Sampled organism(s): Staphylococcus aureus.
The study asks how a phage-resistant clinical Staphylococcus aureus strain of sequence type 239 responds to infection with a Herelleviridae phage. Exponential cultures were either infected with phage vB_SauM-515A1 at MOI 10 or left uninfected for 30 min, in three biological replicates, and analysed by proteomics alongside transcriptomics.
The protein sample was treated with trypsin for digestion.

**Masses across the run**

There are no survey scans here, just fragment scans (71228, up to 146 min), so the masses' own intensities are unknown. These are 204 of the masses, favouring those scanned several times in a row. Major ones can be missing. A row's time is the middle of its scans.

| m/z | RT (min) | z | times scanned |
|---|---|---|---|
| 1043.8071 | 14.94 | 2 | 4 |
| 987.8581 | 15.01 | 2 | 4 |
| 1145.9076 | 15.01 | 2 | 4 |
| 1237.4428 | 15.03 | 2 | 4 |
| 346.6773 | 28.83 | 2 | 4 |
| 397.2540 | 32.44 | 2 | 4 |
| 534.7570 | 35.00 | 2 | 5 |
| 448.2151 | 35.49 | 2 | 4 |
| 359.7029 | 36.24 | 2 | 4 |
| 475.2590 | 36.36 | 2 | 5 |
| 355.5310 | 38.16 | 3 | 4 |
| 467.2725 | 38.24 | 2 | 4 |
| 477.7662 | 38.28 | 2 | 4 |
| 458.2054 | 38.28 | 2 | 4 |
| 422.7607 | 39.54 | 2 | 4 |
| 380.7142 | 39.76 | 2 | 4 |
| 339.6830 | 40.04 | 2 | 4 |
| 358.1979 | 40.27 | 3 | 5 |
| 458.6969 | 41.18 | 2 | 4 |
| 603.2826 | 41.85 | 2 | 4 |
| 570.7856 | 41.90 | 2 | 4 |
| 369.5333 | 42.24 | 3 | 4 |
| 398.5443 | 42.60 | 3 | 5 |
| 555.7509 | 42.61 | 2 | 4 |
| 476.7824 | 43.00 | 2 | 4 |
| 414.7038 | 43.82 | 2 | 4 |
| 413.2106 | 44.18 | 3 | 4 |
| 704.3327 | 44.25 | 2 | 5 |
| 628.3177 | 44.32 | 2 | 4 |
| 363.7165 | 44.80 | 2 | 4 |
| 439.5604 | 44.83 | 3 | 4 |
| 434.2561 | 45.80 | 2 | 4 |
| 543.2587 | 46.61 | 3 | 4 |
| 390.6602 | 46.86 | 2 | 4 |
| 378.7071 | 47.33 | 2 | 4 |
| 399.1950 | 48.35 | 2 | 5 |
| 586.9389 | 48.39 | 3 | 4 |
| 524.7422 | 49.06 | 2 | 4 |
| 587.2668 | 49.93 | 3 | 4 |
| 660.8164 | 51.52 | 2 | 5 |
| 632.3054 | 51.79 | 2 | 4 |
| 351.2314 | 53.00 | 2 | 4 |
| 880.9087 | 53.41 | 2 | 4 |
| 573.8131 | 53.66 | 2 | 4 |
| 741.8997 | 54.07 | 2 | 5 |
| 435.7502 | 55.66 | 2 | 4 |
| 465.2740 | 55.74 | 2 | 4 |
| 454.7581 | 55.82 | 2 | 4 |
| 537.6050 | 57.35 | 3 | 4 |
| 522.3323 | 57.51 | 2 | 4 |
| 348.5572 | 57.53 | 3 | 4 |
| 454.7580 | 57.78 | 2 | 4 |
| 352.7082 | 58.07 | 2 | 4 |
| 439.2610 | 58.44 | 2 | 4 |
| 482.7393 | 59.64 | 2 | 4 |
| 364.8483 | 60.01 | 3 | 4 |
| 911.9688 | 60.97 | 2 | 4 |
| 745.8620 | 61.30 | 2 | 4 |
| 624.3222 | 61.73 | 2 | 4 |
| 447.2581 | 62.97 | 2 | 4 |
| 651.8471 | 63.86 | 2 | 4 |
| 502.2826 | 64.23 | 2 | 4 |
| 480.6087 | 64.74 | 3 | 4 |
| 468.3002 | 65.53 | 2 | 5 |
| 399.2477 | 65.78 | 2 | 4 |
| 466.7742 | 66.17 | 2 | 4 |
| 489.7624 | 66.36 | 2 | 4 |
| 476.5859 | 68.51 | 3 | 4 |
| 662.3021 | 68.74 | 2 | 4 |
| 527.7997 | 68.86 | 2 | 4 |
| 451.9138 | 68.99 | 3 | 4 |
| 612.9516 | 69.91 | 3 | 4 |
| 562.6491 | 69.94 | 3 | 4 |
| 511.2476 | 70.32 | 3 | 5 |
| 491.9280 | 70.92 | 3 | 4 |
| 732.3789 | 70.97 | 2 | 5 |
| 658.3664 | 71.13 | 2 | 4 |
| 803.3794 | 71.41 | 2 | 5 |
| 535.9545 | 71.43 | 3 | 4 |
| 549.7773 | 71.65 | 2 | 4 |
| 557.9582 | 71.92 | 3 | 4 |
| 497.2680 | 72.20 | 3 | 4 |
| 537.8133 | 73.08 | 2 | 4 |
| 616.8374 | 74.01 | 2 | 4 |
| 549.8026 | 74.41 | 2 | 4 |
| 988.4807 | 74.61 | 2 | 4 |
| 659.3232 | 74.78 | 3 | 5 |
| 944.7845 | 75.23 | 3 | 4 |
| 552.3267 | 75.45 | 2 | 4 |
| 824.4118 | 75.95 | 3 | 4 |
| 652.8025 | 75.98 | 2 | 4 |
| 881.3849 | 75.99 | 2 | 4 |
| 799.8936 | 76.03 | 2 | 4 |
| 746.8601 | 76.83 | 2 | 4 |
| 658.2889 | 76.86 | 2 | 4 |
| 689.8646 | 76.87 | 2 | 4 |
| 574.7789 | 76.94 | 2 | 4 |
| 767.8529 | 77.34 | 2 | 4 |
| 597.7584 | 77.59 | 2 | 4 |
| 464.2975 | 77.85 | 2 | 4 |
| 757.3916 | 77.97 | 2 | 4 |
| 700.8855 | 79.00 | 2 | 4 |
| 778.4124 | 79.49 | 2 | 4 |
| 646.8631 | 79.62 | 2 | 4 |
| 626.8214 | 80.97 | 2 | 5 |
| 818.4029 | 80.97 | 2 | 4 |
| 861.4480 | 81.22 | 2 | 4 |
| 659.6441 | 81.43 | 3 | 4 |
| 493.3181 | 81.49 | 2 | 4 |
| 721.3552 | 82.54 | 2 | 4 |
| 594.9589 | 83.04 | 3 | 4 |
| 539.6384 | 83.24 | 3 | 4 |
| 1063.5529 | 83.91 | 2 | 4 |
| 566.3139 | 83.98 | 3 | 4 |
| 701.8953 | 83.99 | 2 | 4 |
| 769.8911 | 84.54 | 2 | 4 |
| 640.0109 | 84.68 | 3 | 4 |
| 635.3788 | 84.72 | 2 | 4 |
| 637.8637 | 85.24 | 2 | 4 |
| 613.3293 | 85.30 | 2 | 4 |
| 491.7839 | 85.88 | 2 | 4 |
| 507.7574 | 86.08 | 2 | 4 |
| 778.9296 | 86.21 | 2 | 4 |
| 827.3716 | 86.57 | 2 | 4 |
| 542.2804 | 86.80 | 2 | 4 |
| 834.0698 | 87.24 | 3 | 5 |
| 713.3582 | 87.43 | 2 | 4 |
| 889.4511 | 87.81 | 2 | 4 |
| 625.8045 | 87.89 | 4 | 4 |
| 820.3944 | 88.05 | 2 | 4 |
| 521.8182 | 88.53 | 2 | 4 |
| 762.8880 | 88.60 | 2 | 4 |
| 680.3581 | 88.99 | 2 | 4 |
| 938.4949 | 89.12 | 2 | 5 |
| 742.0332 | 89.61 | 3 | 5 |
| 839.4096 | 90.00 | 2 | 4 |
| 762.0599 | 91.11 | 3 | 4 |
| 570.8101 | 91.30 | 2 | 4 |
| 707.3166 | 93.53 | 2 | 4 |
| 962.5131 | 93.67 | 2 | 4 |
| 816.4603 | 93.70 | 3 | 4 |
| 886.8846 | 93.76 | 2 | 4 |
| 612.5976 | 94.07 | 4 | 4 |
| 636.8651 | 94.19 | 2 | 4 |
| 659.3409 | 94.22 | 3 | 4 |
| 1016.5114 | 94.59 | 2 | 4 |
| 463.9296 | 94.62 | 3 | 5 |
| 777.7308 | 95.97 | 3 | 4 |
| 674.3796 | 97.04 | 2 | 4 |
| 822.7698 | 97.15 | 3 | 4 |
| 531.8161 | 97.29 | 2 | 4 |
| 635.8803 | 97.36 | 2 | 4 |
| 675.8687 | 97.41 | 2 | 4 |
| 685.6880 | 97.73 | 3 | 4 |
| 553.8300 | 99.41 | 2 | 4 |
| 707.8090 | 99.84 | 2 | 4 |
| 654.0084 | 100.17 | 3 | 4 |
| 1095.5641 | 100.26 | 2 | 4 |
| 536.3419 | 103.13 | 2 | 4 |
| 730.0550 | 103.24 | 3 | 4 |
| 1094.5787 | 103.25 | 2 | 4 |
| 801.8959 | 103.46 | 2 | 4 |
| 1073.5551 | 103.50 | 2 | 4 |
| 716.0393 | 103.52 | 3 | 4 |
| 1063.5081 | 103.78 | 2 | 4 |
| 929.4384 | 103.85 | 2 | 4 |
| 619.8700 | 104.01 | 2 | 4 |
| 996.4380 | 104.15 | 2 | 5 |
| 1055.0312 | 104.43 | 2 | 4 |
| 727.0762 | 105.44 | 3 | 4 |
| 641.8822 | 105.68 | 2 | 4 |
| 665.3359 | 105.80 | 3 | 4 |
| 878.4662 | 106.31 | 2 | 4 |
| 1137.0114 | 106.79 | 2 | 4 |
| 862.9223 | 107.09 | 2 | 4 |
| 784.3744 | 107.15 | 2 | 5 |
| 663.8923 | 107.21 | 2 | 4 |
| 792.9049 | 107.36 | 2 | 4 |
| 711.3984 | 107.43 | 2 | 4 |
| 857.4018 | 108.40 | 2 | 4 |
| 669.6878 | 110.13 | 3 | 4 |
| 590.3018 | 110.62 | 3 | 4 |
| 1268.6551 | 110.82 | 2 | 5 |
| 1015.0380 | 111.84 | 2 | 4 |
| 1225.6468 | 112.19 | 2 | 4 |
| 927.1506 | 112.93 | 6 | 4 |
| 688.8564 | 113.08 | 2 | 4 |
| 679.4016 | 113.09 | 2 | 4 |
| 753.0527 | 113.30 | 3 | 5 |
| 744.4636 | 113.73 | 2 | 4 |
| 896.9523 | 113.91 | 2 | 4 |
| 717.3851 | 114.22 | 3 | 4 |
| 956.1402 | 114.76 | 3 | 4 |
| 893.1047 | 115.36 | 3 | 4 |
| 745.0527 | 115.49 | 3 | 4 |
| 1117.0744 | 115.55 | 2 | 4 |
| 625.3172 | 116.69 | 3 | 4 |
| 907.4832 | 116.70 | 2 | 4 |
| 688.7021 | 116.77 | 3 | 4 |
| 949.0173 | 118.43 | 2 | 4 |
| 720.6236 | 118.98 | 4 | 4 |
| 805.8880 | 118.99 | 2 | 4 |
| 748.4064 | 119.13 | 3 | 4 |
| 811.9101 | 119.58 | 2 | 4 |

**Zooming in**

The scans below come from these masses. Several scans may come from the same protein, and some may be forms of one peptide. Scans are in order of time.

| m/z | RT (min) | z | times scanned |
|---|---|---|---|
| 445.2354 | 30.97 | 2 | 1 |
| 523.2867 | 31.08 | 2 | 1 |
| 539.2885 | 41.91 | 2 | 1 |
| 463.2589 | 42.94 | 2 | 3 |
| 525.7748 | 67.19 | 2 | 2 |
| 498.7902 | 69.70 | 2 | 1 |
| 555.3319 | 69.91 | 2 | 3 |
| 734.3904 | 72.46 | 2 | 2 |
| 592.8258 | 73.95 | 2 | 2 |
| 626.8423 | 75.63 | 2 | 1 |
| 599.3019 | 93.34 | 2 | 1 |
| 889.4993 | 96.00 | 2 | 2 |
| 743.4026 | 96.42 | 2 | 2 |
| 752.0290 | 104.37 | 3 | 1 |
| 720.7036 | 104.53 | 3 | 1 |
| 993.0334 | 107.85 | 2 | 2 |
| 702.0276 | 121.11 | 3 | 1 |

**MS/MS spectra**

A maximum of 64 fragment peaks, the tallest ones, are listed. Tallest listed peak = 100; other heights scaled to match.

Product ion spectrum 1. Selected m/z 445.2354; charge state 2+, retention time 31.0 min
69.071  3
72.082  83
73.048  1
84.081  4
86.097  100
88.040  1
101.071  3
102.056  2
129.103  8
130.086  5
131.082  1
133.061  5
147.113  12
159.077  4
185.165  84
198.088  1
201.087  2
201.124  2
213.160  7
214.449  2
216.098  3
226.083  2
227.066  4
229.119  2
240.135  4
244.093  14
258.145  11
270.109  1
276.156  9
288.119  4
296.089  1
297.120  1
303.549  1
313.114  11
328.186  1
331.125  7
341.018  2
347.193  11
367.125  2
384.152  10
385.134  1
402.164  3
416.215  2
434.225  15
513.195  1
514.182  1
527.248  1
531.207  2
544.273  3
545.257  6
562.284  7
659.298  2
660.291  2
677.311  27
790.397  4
Labelled peaks: 72.082: imm V, 84.081: imm K-NH3, 86.097: imm L/I, 88.040: imm D, 101.071: imm Q, 102.056: imm E, 129.103: y1-H2O+, 130.086: y1-NH3+, 131.082: internal SA-CO, 147.113: y1+, 159.077: internal SA, 185.165: a2+, 198.088: internal QS-H2O, 201.087: internal AE, 201.124: internal ID-CO, 213.160: b2+, 216.098: internal QS, 229.119: internal ID, 244.093: internal DQ, 258.145: y2-H2O+, 270.109: internal SAE-H2O, 276.156: y2+, 288.119: internal SAE, 313.114: internal DQS-H2O, 328.186: b3+, 331.125: internal DQS, 347.193: y3+, 402.164: internal DQSA, 416.215: y4-H2O+, 434.225: y4+, 544.273: y5-H2O+, 545.257: y5-NH3+, 562.284: y5+, 659.298: y6-H2O+, 660.291: y6-NH3+, 677.311: y6+, 790.397: y7+
Candidates, best first:
* VIDQSAEK (0.99)
Source protein: Small ribosomal subunit protein uS10 (rpsJ, Q931G5)

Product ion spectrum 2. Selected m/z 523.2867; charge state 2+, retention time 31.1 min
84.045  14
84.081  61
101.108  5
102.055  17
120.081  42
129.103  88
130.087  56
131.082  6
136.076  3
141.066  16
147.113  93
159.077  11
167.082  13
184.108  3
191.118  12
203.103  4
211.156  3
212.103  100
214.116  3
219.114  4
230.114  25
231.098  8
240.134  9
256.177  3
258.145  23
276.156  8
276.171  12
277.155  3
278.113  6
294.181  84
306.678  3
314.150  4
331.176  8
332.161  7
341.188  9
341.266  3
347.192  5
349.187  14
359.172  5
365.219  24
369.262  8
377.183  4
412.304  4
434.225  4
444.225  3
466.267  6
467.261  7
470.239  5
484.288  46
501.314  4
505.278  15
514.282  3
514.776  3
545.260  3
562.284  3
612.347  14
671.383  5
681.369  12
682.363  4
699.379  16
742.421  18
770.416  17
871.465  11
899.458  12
Against scan 1, this peptide measures about 156.10 Da heavier. Recurring here: that scan's y1+, y2+, y3+, y4+ and y5+. Moved by the same mass: scan 1's b2+ to 369.262 (b3+ here), b3+ to 484.288 (b4+ here).
Labelled peaks: 84.045: imm E-H2O, 84.081: imm K-NH3, 101.108: imm K, 102.055: imm E, 129.103: y1-H2O+, 130.087: y1-NH3+, 147.113: y1+, 256.177: b2+, 258.145: y2-H2O+, 276.156: y2+, 306.678: b5++, 341.188: b6-H2O++, 341.266: a3+, 347.192: y3+, 369.262: b3+, 434.225: y4+, 467.261: b4-NH3+, 484.288: b4+, 514.282: p-H2O++, 514.776: p-NH3++, 545.260: y5-NH3+, 562.284: y5+, 612.347: b5+, 671.383: a6+, 681.369: b6-H2O+, 699.379: b6+, 742.421: a7+, 770.416: b7+, 871.465: a8+, 899.458: b8+
Candidates, best first:
* RVIDQSAEK (0.99)
Source protein: Small ribosomal subunit protein uS10 (rpsJ, Q931G5)

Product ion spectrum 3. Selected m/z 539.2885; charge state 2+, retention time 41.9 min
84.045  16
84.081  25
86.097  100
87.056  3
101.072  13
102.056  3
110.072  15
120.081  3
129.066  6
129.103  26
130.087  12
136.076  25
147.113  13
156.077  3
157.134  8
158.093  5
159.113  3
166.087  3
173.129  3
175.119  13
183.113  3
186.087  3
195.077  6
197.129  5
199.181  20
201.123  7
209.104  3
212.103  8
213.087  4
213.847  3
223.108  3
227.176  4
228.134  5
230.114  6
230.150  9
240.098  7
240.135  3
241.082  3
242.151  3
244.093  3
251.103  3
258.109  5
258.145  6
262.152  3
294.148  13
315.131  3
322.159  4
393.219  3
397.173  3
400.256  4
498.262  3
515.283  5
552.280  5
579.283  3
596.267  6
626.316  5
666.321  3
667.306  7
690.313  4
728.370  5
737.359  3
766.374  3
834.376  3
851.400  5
Labelled peaks: 84.045: imm Q-NH3, 84.081: imm K-NH3, 86.097: imm L/I, 87.056: imm N, 101.072: imm Q, 129.103: y1-H2O+, 130.087: y1-NH3+, 136.076: imm Y, 147.113: y1+, 199.181: a2+, 227.176: b2+, 258.145: y2-NH3+, 552.280: y5+, 666.321: y6+, 737.359: y7+, 834.376: y8-NH3+, 851.400: y8+
Candidates, best first:
* ILNANGGYQK (0.99)
Source protein: Inositol monophosphatase (BN1321_380149, A0A0U1MTR2)

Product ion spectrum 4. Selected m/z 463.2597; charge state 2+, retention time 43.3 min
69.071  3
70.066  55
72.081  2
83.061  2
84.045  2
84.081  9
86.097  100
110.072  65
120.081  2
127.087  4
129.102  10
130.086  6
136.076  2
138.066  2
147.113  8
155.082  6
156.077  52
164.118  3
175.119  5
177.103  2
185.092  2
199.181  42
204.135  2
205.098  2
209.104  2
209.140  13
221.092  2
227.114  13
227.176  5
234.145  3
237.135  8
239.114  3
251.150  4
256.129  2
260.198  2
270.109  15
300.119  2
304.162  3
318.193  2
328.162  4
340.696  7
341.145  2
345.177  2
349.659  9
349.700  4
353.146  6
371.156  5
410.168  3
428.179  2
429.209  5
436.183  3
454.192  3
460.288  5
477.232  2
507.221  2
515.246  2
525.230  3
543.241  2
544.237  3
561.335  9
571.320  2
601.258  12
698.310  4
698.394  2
Labelled peaks: no assignments
Candidates, best first: no peptide assigned

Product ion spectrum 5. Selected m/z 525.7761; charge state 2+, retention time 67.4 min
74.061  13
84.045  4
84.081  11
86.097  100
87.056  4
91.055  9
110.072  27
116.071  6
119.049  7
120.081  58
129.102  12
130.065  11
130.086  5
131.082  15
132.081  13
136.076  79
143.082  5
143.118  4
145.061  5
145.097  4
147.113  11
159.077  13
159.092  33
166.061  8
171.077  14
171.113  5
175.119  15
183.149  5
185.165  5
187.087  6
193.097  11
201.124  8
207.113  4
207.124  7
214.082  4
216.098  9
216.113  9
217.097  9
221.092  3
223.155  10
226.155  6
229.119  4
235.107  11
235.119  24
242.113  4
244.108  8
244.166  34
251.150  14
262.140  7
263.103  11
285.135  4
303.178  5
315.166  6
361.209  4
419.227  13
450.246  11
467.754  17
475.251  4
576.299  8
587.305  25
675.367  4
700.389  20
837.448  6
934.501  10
Labelled peaks: 74.061: imm T, 84.081: imm K-NH3, 86.097: imm L/I, 87.056: imm N, 120.081: imm F, 129.102: y1-H2O+, 130.086: y1-NH3+, 147.113: y1+, 235.107: a2+, 262.140: y2+, 263.103: b2+, 315.166: internal VTN, 361.209: y3+, 475.251: b4+, 576.299: b5+, 675.367: y6+
Candidates, best first:
* FDLVTNVDK (0.99)
Source protein: Inositol monophosphatase (BN1321_380149, A0A0U1MTR2)

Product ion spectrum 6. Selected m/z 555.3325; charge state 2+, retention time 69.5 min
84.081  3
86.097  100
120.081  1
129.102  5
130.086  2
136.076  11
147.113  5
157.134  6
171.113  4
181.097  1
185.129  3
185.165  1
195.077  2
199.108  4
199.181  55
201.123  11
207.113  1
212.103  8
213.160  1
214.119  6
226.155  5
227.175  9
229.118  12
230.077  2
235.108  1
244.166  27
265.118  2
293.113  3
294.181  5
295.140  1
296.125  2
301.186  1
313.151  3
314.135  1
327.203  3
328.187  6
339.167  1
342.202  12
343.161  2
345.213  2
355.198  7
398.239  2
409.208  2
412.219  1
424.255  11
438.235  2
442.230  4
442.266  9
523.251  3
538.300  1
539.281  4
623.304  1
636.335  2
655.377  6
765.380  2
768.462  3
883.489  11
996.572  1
Labelled peaks: 84.081: imm K-NH3, 86.097: imm L/I, 129.102: y1-H2O+, 130.086: y1-NH3+, 147.113: y1+, 171.113: internal PT-CO, 181.097: internal PT-H2O, 185.165: internal IV-CO, 199.108: internal PT, 199.181: a2+, 201.123: internal ID-CO, 212.103: internal NP, 213.160: internal IV, 214.119: internal VN, 226.155: y2-H2O+, 227.175: b2+, 229.118: internal ID, 244.166: y2+, 295.140: internal NPT-H2O, 313.151: internal NPT, 327.203: y3-H2O+, 328.187: internal DIV, 342.202: b3+, 345.213: y3+, 412.219: internal VNPT, 424.255: y4-H2O+, 442.230: internal DIVN, 442.266: y4+, 538.300: y5-H2O+, 539.281: y5-NH3+, 655.377: y6+, 768.462: y7+, 883.489: y8+, 996.572: y9+
Candidates, best first:
* LIDIVNPTPK (0.99)
Source protein: Small ribosomal subunit protein uS10 (rpsJ, Q931G5)

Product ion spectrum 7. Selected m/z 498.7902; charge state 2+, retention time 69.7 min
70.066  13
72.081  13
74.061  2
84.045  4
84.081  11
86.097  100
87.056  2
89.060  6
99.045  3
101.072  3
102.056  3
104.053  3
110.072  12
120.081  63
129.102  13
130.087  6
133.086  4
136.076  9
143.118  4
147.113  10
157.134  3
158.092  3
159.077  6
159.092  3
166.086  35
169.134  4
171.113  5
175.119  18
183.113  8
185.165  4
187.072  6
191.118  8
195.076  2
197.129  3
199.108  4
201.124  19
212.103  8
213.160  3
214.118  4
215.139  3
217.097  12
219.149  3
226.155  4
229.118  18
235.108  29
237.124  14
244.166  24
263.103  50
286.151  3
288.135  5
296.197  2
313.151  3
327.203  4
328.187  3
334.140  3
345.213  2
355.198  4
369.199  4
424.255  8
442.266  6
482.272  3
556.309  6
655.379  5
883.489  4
Compared with scan 6, this peptide measures about 113.08 Da lighter. Recurring here: scan 6's y1+, y2+, y3+, y4+, y6+ and y8+. Shifted by that mass: scan 6's b3+ to 229.118 (b2+ here).
Labelled peaks: 70.066: imm P, 72.081: imm V, 74.061: imm T, 84.081: imm K-NH3, 86.097: imm L/I, 87.056: imm N, 129.102: y1-H2O+, 130.087: y1-NH3+, 147.113: y1+, 201.124: a2+, 226.155: y2-H2O+, 229.118: b2+, 244.166: y2+, 313.151: internal NPT, 327.203: y3-H2O+, 328.187: internal DIV, 345.213: y3+, 424.255: y4-H2O+, 442.266: y4+, 556.309: y5+, 655.379: y6+, 883.489: y8+
Candidates, best first:
* IDIVNPTPK (0.99)
Source protein: Small ribosomal subunit protein uS10 (rpsJ, Q931G5)

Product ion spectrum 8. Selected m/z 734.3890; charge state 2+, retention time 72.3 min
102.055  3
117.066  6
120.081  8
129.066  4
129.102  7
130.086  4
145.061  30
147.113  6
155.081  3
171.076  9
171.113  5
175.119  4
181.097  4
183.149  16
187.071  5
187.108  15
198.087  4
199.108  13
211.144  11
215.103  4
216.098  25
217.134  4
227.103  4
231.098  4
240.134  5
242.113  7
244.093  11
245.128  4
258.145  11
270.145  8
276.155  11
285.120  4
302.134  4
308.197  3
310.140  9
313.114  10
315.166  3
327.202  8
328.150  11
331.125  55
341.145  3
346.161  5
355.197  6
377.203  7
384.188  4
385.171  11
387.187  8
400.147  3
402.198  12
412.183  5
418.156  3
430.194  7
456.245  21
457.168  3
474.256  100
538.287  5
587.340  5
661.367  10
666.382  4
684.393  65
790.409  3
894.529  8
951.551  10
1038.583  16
Labelled peaks: 102.055: imm E, 117.066: a2+, 129.066: internal GA, 129.102: y1-H2O+, 130.086: y1-NH3+, 145.061: b2+, 147.113: y1+, 155.081: internal GP, 171.113: internal PT-CO, 181.097: internal PT-H2O, 183.149: internal PI-CO, 187.071: internal AD, 187.108: internal VS, 198.087: b3-H2O+, 199.108: internal PT, 211.144: internal PI, 215.103: internal DV, 216.098: b3+, 231.098: internal TE, 242.113: internal SGP, 244.093: internal GAD, 258.145: y2-H2O+, 276.155: y2+, 302.134: internal DVS, 308.197: internal PIP, 310.140: internal PTE-H2O, 313.114: b4-H2O+, 328.150: internal PTE, 331.125: b4+, 355.197: internal SGPI, 377.203: y3+, 402.198: a5+, 412.183: b5-H2O+, 430.194: b5+, 456.245: y4-H2O+, 474.256: y4+, 538.287: internal PLPTE, 587.340: y5+, 666.382: y6-H2O+, 684.393: y6+, 894.529: y8+, 951.551: y9+, 1038.583: y10+
Candidates, best first:
* SGADVSGPIPLPTEK (0.99)
Source protein: Small ribosomal subunit protein uS10 (rpsJ, Q931G5)

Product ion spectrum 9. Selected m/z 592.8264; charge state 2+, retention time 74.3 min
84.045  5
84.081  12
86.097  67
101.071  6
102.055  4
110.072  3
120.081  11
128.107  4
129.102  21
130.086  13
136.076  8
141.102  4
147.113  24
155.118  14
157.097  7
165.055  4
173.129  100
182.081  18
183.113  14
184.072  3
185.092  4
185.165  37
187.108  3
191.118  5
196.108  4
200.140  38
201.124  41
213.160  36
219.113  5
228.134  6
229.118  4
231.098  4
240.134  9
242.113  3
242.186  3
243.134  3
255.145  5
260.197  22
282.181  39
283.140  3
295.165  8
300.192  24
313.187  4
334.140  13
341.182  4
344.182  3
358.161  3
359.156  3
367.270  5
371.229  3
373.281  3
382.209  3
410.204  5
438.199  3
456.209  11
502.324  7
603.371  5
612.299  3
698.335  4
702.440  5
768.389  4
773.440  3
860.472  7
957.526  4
Labelled peaks: 84.045: imm E-H2O, 84.081: imm K-NH3, 86.097: imm L/I, 102.055: imm E, 129.102: y1-H2O+, 130.086: y1-NH3+, 147.113: y1+, 200.140: a2+, 228.134: b2+, 242.113: internal PSG, 242.186: y2-H2O+, 260.197: y2+, 341.182: internal PSGV, 358.161: internal DIE, 359.156: internal SGVD, 371.229: y3-H2O+, 456.209: internal PSGVD, 502.324: y4+, 773.440: y7+, 860.472: y8+, 957.526: y9+
Candidates, best first:
* NLPSGVDIEIK (0.85)
* another sequence or form (0.15)
Source protein: Small ribosomal subunit protein uS10 (rpsJ, Q931G5)

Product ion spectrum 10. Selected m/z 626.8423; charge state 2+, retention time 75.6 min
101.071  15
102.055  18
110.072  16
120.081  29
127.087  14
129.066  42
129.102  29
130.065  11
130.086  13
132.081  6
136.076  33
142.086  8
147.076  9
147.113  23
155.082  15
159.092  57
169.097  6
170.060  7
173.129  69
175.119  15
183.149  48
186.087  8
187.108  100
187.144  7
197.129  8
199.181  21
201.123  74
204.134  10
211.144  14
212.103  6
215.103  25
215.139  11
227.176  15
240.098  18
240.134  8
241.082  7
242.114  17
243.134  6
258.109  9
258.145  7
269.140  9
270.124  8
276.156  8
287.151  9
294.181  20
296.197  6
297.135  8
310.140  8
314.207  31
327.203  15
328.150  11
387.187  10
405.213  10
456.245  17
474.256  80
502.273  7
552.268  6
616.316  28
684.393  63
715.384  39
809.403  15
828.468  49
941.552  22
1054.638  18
Compared with scan 8, the neutral mass is about 215.09 Da lighter. The peaks in common include that scan's y1+, y2+, y4+ and y6+. Moved by the same mass: that scan's b5+ to 215.103 (b2+ here).
Labelled peaks: 102.055: imm E, 129.102: y1-H2O+, 130.086: y1-NH3+, 147.113: y1+, 187.108: a2+, 215.103: b2+, 242.114: internal SGP, 258.145: y2-H2O+, 276.156: y2+, 310.140: internal PTE-H2O, 328.150: internal PTE, 456.245: y4-H2O+, 474.256: y4+, 684.393: y6+
Candidates, best first:
* DVSGPIPLPTEK (0.85)
* another sequence or form (0.15)
Source protein: Small ribosomal subunit protein uS10 (rpsJ, Q931G5)

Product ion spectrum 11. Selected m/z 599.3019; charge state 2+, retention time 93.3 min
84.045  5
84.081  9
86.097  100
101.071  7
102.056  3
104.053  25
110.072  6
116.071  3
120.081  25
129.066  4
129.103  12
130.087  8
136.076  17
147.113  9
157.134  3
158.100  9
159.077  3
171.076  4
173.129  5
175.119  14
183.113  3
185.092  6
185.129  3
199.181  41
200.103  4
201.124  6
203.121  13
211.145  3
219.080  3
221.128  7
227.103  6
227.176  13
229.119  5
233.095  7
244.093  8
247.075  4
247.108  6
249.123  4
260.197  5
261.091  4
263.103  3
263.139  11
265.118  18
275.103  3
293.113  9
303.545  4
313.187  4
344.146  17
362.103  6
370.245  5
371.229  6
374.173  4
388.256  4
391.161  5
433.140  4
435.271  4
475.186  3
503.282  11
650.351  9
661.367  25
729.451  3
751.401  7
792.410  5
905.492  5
Labelled peaks: 84.045: imm E-H2O, 86.097: imm L/I, 102.056: a1+, 104.053: imm M, 120.081: imm F, 136.076: imm Y, 175.119: y1+, 227.103: internal PE, 265.118: a2+, 275.103: b2-H2O+, 293.113: b2+, 374.173: internal PEF, 435.271: y3+, 661.367: y5+, 792.410: y6+, 905.492: y7+
Candidates, best first:
* EYLMPEFLR (0.99)
Source protein: 5'-nucleotidase (ACR79_04940, A0A266CWT1)

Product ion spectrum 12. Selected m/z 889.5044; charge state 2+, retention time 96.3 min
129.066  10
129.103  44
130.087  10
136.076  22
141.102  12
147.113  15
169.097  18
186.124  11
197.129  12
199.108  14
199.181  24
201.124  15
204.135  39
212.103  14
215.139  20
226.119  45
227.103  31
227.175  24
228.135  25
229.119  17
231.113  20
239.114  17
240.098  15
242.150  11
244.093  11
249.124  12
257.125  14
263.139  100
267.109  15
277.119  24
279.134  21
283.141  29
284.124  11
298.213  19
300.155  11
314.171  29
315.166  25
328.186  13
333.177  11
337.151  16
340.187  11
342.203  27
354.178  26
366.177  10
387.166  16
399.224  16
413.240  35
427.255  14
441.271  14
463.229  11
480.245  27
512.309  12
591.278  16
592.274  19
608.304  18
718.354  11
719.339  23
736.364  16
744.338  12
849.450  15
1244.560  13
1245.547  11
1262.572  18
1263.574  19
Labelled peaks: no assignments
Candidates, best first: unassigned
Part of the spectrum fits: ELKEEHGYFEPQQFENPANPEVHELTTGPELLQQFEGK, 5+, precursor 888.63. Ions: 147.113: y1+, 204.135: y2+, 333.177: y3+, 480.245: y4+, 608.304: y5+, 736.364: y6+, 849.450: y7+, 1262.572: b10+

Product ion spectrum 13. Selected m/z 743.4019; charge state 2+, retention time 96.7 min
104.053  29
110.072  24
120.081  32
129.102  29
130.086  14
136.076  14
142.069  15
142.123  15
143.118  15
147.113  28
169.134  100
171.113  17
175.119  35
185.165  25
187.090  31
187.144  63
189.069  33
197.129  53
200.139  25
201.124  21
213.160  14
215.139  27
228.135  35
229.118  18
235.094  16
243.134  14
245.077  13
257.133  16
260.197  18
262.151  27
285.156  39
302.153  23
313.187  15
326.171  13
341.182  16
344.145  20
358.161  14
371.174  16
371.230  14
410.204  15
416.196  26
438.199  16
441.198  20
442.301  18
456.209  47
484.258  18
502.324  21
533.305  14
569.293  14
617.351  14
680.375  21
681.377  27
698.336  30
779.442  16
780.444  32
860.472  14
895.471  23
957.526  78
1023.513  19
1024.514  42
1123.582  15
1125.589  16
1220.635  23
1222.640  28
Relative to scan 9, the neutral mass is about 301.15 Da heavier. The peaks in common include that scan's y1+, y2+, y4+, y8+ and y9+.
Labelled peaks: 104.053: imm M, 129.102: y1-H2O+, 130.086: y1-NH3+, 147.113: y1+, 189.069: b2+, 260.197: y2+, 302.153: b3+, 371.230: y3-H2O+, 416.196: b4+, 502.324: y4+, 617.351: y5+, 860.472: y8+, 957.526: y9+
Candidates, best first:
* MGLNLPSGVDIEIK (0.99)
Source protein: Small ribosomal subunit protein uS10 (rpsJ, Q931G5)

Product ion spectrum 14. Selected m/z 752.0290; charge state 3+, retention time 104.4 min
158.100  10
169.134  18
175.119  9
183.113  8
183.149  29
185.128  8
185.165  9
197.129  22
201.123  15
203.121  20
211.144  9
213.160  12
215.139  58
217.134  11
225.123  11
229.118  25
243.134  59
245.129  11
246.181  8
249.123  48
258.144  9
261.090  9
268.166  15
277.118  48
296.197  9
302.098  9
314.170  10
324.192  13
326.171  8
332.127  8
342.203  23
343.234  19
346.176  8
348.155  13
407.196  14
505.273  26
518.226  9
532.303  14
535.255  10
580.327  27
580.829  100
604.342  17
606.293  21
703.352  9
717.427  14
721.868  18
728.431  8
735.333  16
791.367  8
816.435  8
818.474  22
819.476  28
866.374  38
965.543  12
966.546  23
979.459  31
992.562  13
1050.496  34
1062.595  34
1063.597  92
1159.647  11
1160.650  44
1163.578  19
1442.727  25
Labelled peaks: no assignments
Candidates, best first: no confident match
Part of the spectrum fits: IDLPPFTLVGATTR, 2+, precursor 750.93. Ions: 175.119: y1+, 229.118: b2+, 342.203: b3+, 505.273: y5+, 604.342: y6+, 717.427: y7+, 818.474: y8+, 965.543: y9+, 1062.595: y10+, 1159.647: y11+

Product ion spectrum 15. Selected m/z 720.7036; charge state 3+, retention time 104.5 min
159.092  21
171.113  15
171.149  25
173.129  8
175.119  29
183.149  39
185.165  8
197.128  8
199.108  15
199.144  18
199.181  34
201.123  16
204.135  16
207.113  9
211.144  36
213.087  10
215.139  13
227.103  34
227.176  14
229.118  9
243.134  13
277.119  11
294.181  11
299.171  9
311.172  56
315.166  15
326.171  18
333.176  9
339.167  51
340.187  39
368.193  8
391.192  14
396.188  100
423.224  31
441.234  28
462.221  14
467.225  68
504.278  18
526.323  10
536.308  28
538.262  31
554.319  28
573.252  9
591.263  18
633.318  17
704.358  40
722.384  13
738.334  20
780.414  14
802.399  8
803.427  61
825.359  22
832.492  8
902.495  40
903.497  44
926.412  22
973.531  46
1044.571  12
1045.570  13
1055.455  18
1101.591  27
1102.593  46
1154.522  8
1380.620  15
Labelled peaks: 199.181: a2+, 204.135: y2+, 227.176: b2+, 315.166: y3-H2O+, 333.176: y3+, 462.221: y4+, 573.252: y5-H2O+, 591.263: y5+, 738.334: y6+, 825.359: y7+, 926.412: y8+, 1055.455: y9+, 1154.522: y10+, 1380.620: y12+
Candidates, best first:
* IIPLETLPEVETSFEEEGK (0.99)
Source protein: 5'-nucleotidase (ACR79_04940, A0A266CWT1)

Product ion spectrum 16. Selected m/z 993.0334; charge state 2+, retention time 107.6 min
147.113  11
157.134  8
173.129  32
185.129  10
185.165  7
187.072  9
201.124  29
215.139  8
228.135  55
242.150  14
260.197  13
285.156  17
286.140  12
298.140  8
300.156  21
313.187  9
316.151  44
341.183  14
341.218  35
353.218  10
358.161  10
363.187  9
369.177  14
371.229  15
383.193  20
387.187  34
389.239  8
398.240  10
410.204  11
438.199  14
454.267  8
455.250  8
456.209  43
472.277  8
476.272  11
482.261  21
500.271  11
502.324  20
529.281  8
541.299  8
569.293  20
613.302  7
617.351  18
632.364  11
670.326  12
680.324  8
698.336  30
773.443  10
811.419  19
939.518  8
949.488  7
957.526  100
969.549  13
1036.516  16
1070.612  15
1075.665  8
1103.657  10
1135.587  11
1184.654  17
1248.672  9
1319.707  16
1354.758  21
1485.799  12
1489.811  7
Against scan 13, the neutral mass is about 499.26 Da heavier. Recurring here: scan 13's y1+, y2+, y4+, y5+ and y9+.
Labelled peaks: 147.113: y1+, 157.134: internal AL-CO, 173.129: a2+, 185.129: internal AL, 187.072: internal DA, 201.124: b2+, 228.135: internal LN, 260.197: y2+, 285.156: internal GLN, 286.140: internal VDA, 298.140: b3-H2O+, 300.156: internal DAL, 316.151: b3+, 341.183: internal PSGV, 341.218: internal LNL, 358.161: internal DIE, 369.177: b4-H2O+, 371.229: y3-H2O+, 387.187: b4+, 389.239: y3+, 398.240: internal GLNL, 456.209: internal PSGVD, 472.277: a5+, 482.261: b5-H2O+, 500.271: b5+, 502.324: y4+, 569.293: internal PSGVDI, 613.302: b6-H2O+, 617.351: y5+, 670.326: b7-H2O+, 773.443: y7+, 939.518: y9-H2O+, 957.526: y9+, 1070.612: y10+, 1184.654: y11+, 1354.758: y13+, 1485.799: y14+
Candidates, best first:
* TVDALMGLNLPSGVDIEIK (0.99)
Source protein: Small ribosomal subunit protein uS10 (rpsJ, Q931G5)

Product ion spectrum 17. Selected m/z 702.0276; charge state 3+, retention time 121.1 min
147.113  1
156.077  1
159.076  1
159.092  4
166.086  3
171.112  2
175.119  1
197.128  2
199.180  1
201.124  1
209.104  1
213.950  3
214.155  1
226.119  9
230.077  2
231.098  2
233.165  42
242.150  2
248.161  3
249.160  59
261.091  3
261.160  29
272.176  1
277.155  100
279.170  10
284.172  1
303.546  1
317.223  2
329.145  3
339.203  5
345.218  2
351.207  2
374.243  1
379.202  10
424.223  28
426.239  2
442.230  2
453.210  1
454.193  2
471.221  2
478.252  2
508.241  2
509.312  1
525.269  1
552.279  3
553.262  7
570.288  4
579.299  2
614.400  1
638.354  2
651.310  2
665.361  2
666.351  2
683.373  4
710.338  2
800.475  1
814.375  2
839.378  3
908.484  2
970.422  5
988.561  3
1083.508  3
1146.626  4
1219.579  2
Labelled peaks: 147.113: y1+, 214.155: a2+, 242.150: b2+, 248.161: y2+, 453.210: b4-H2O+, 454.193: b4-NH3+, 471.221: b4+, 478.252: y4+, 552.279: b5-H2O+, 553.262: b5-NH3+, 570.288: b5+, 579.299: y5+, 665.361: b6-H2O+, 666.351: b6-NH3+, 683.373: b6+, 710.338: y6+, 839.378: y7+, 908.484: b8+, 970.422: y8+, 1083.508: y9+
Candidates, best first:
* QIDNVIPQLIMEMTTETK (0.90)
Source protein: a variant or close relative of Inositol monophosphatase (BN1321_380149, A0A0U1MTR2)

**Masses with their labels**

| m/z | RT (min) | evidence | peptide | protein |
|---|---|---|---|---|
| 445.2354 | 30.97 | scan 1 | VIDQSAEK | rpsJ |
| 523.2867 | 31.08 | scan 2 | RVIDQSAEK | rpsJ |
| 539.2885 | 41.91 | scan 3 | ILNANGGYQK | Inositol monophosphatase (A0A0U1MTR2) |
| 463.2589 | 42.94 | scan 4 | not assigned | - |
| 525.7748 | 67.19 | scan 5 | FDLVTNVDK | Inositol monophosphatase (A0A0U1MTR2) |
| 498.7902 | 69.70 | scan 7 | IDIVNPTPK | rpsJ |
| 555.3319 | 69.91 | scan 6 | LIDIVNPTPK | rpsJ |
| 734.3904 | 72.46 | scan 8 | SGADVSGPIPLPTEK | rpsJ |
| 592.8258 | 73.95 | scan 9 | NLPSGVDIEIK | rpsJ |
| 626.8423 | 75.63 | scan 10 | DVSGPIPLPTEK | rpsJ |
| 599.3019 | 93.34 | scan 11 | EYLMPEFLR | 5'-nucleotidase (A0A266CWT1) |
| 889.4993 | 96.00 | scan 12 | not assigned | - |
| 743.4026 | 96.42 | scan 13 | MGLNLPSGVDIEIK | rpsJ |
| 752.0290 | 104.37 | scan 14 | not assigned | - |
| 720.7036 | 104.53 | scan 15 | IIPLETLPEVETSFEEEGK | 5'-nucleotidase (A0A266CWT1) |
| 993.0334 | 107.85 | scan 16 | TVDALMGLNLPSGVDIEIK | rpsJ |
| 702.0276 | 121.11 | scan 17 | QIDNVIPQLIMEMTTETK | a variant or close relative of Inositol monophosphatase (A0A0U1MTR2) |

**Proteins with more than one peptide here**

- Scans 1, 2, 6, 7, 8, 9, 10, 13 and 16: 9 peptides of Small ribosomal subunit protein uS10 (rpsJ, Q931G5). These scans cover residues 16-24, 32-46 and 73-101 of its 102 residues.
- Scans 3, 5 and 17: 3 peptides of Inositol monophosphatase (BN1321_380149, A0A0U1MTR2) or of its close relatives.
- Scans 11 and 15: 2 peptides of 5'-nucleotidase (ACR79_04940, A0A266CWT1). These scans cover residues 241-259 and 421-429 of its 439 residues.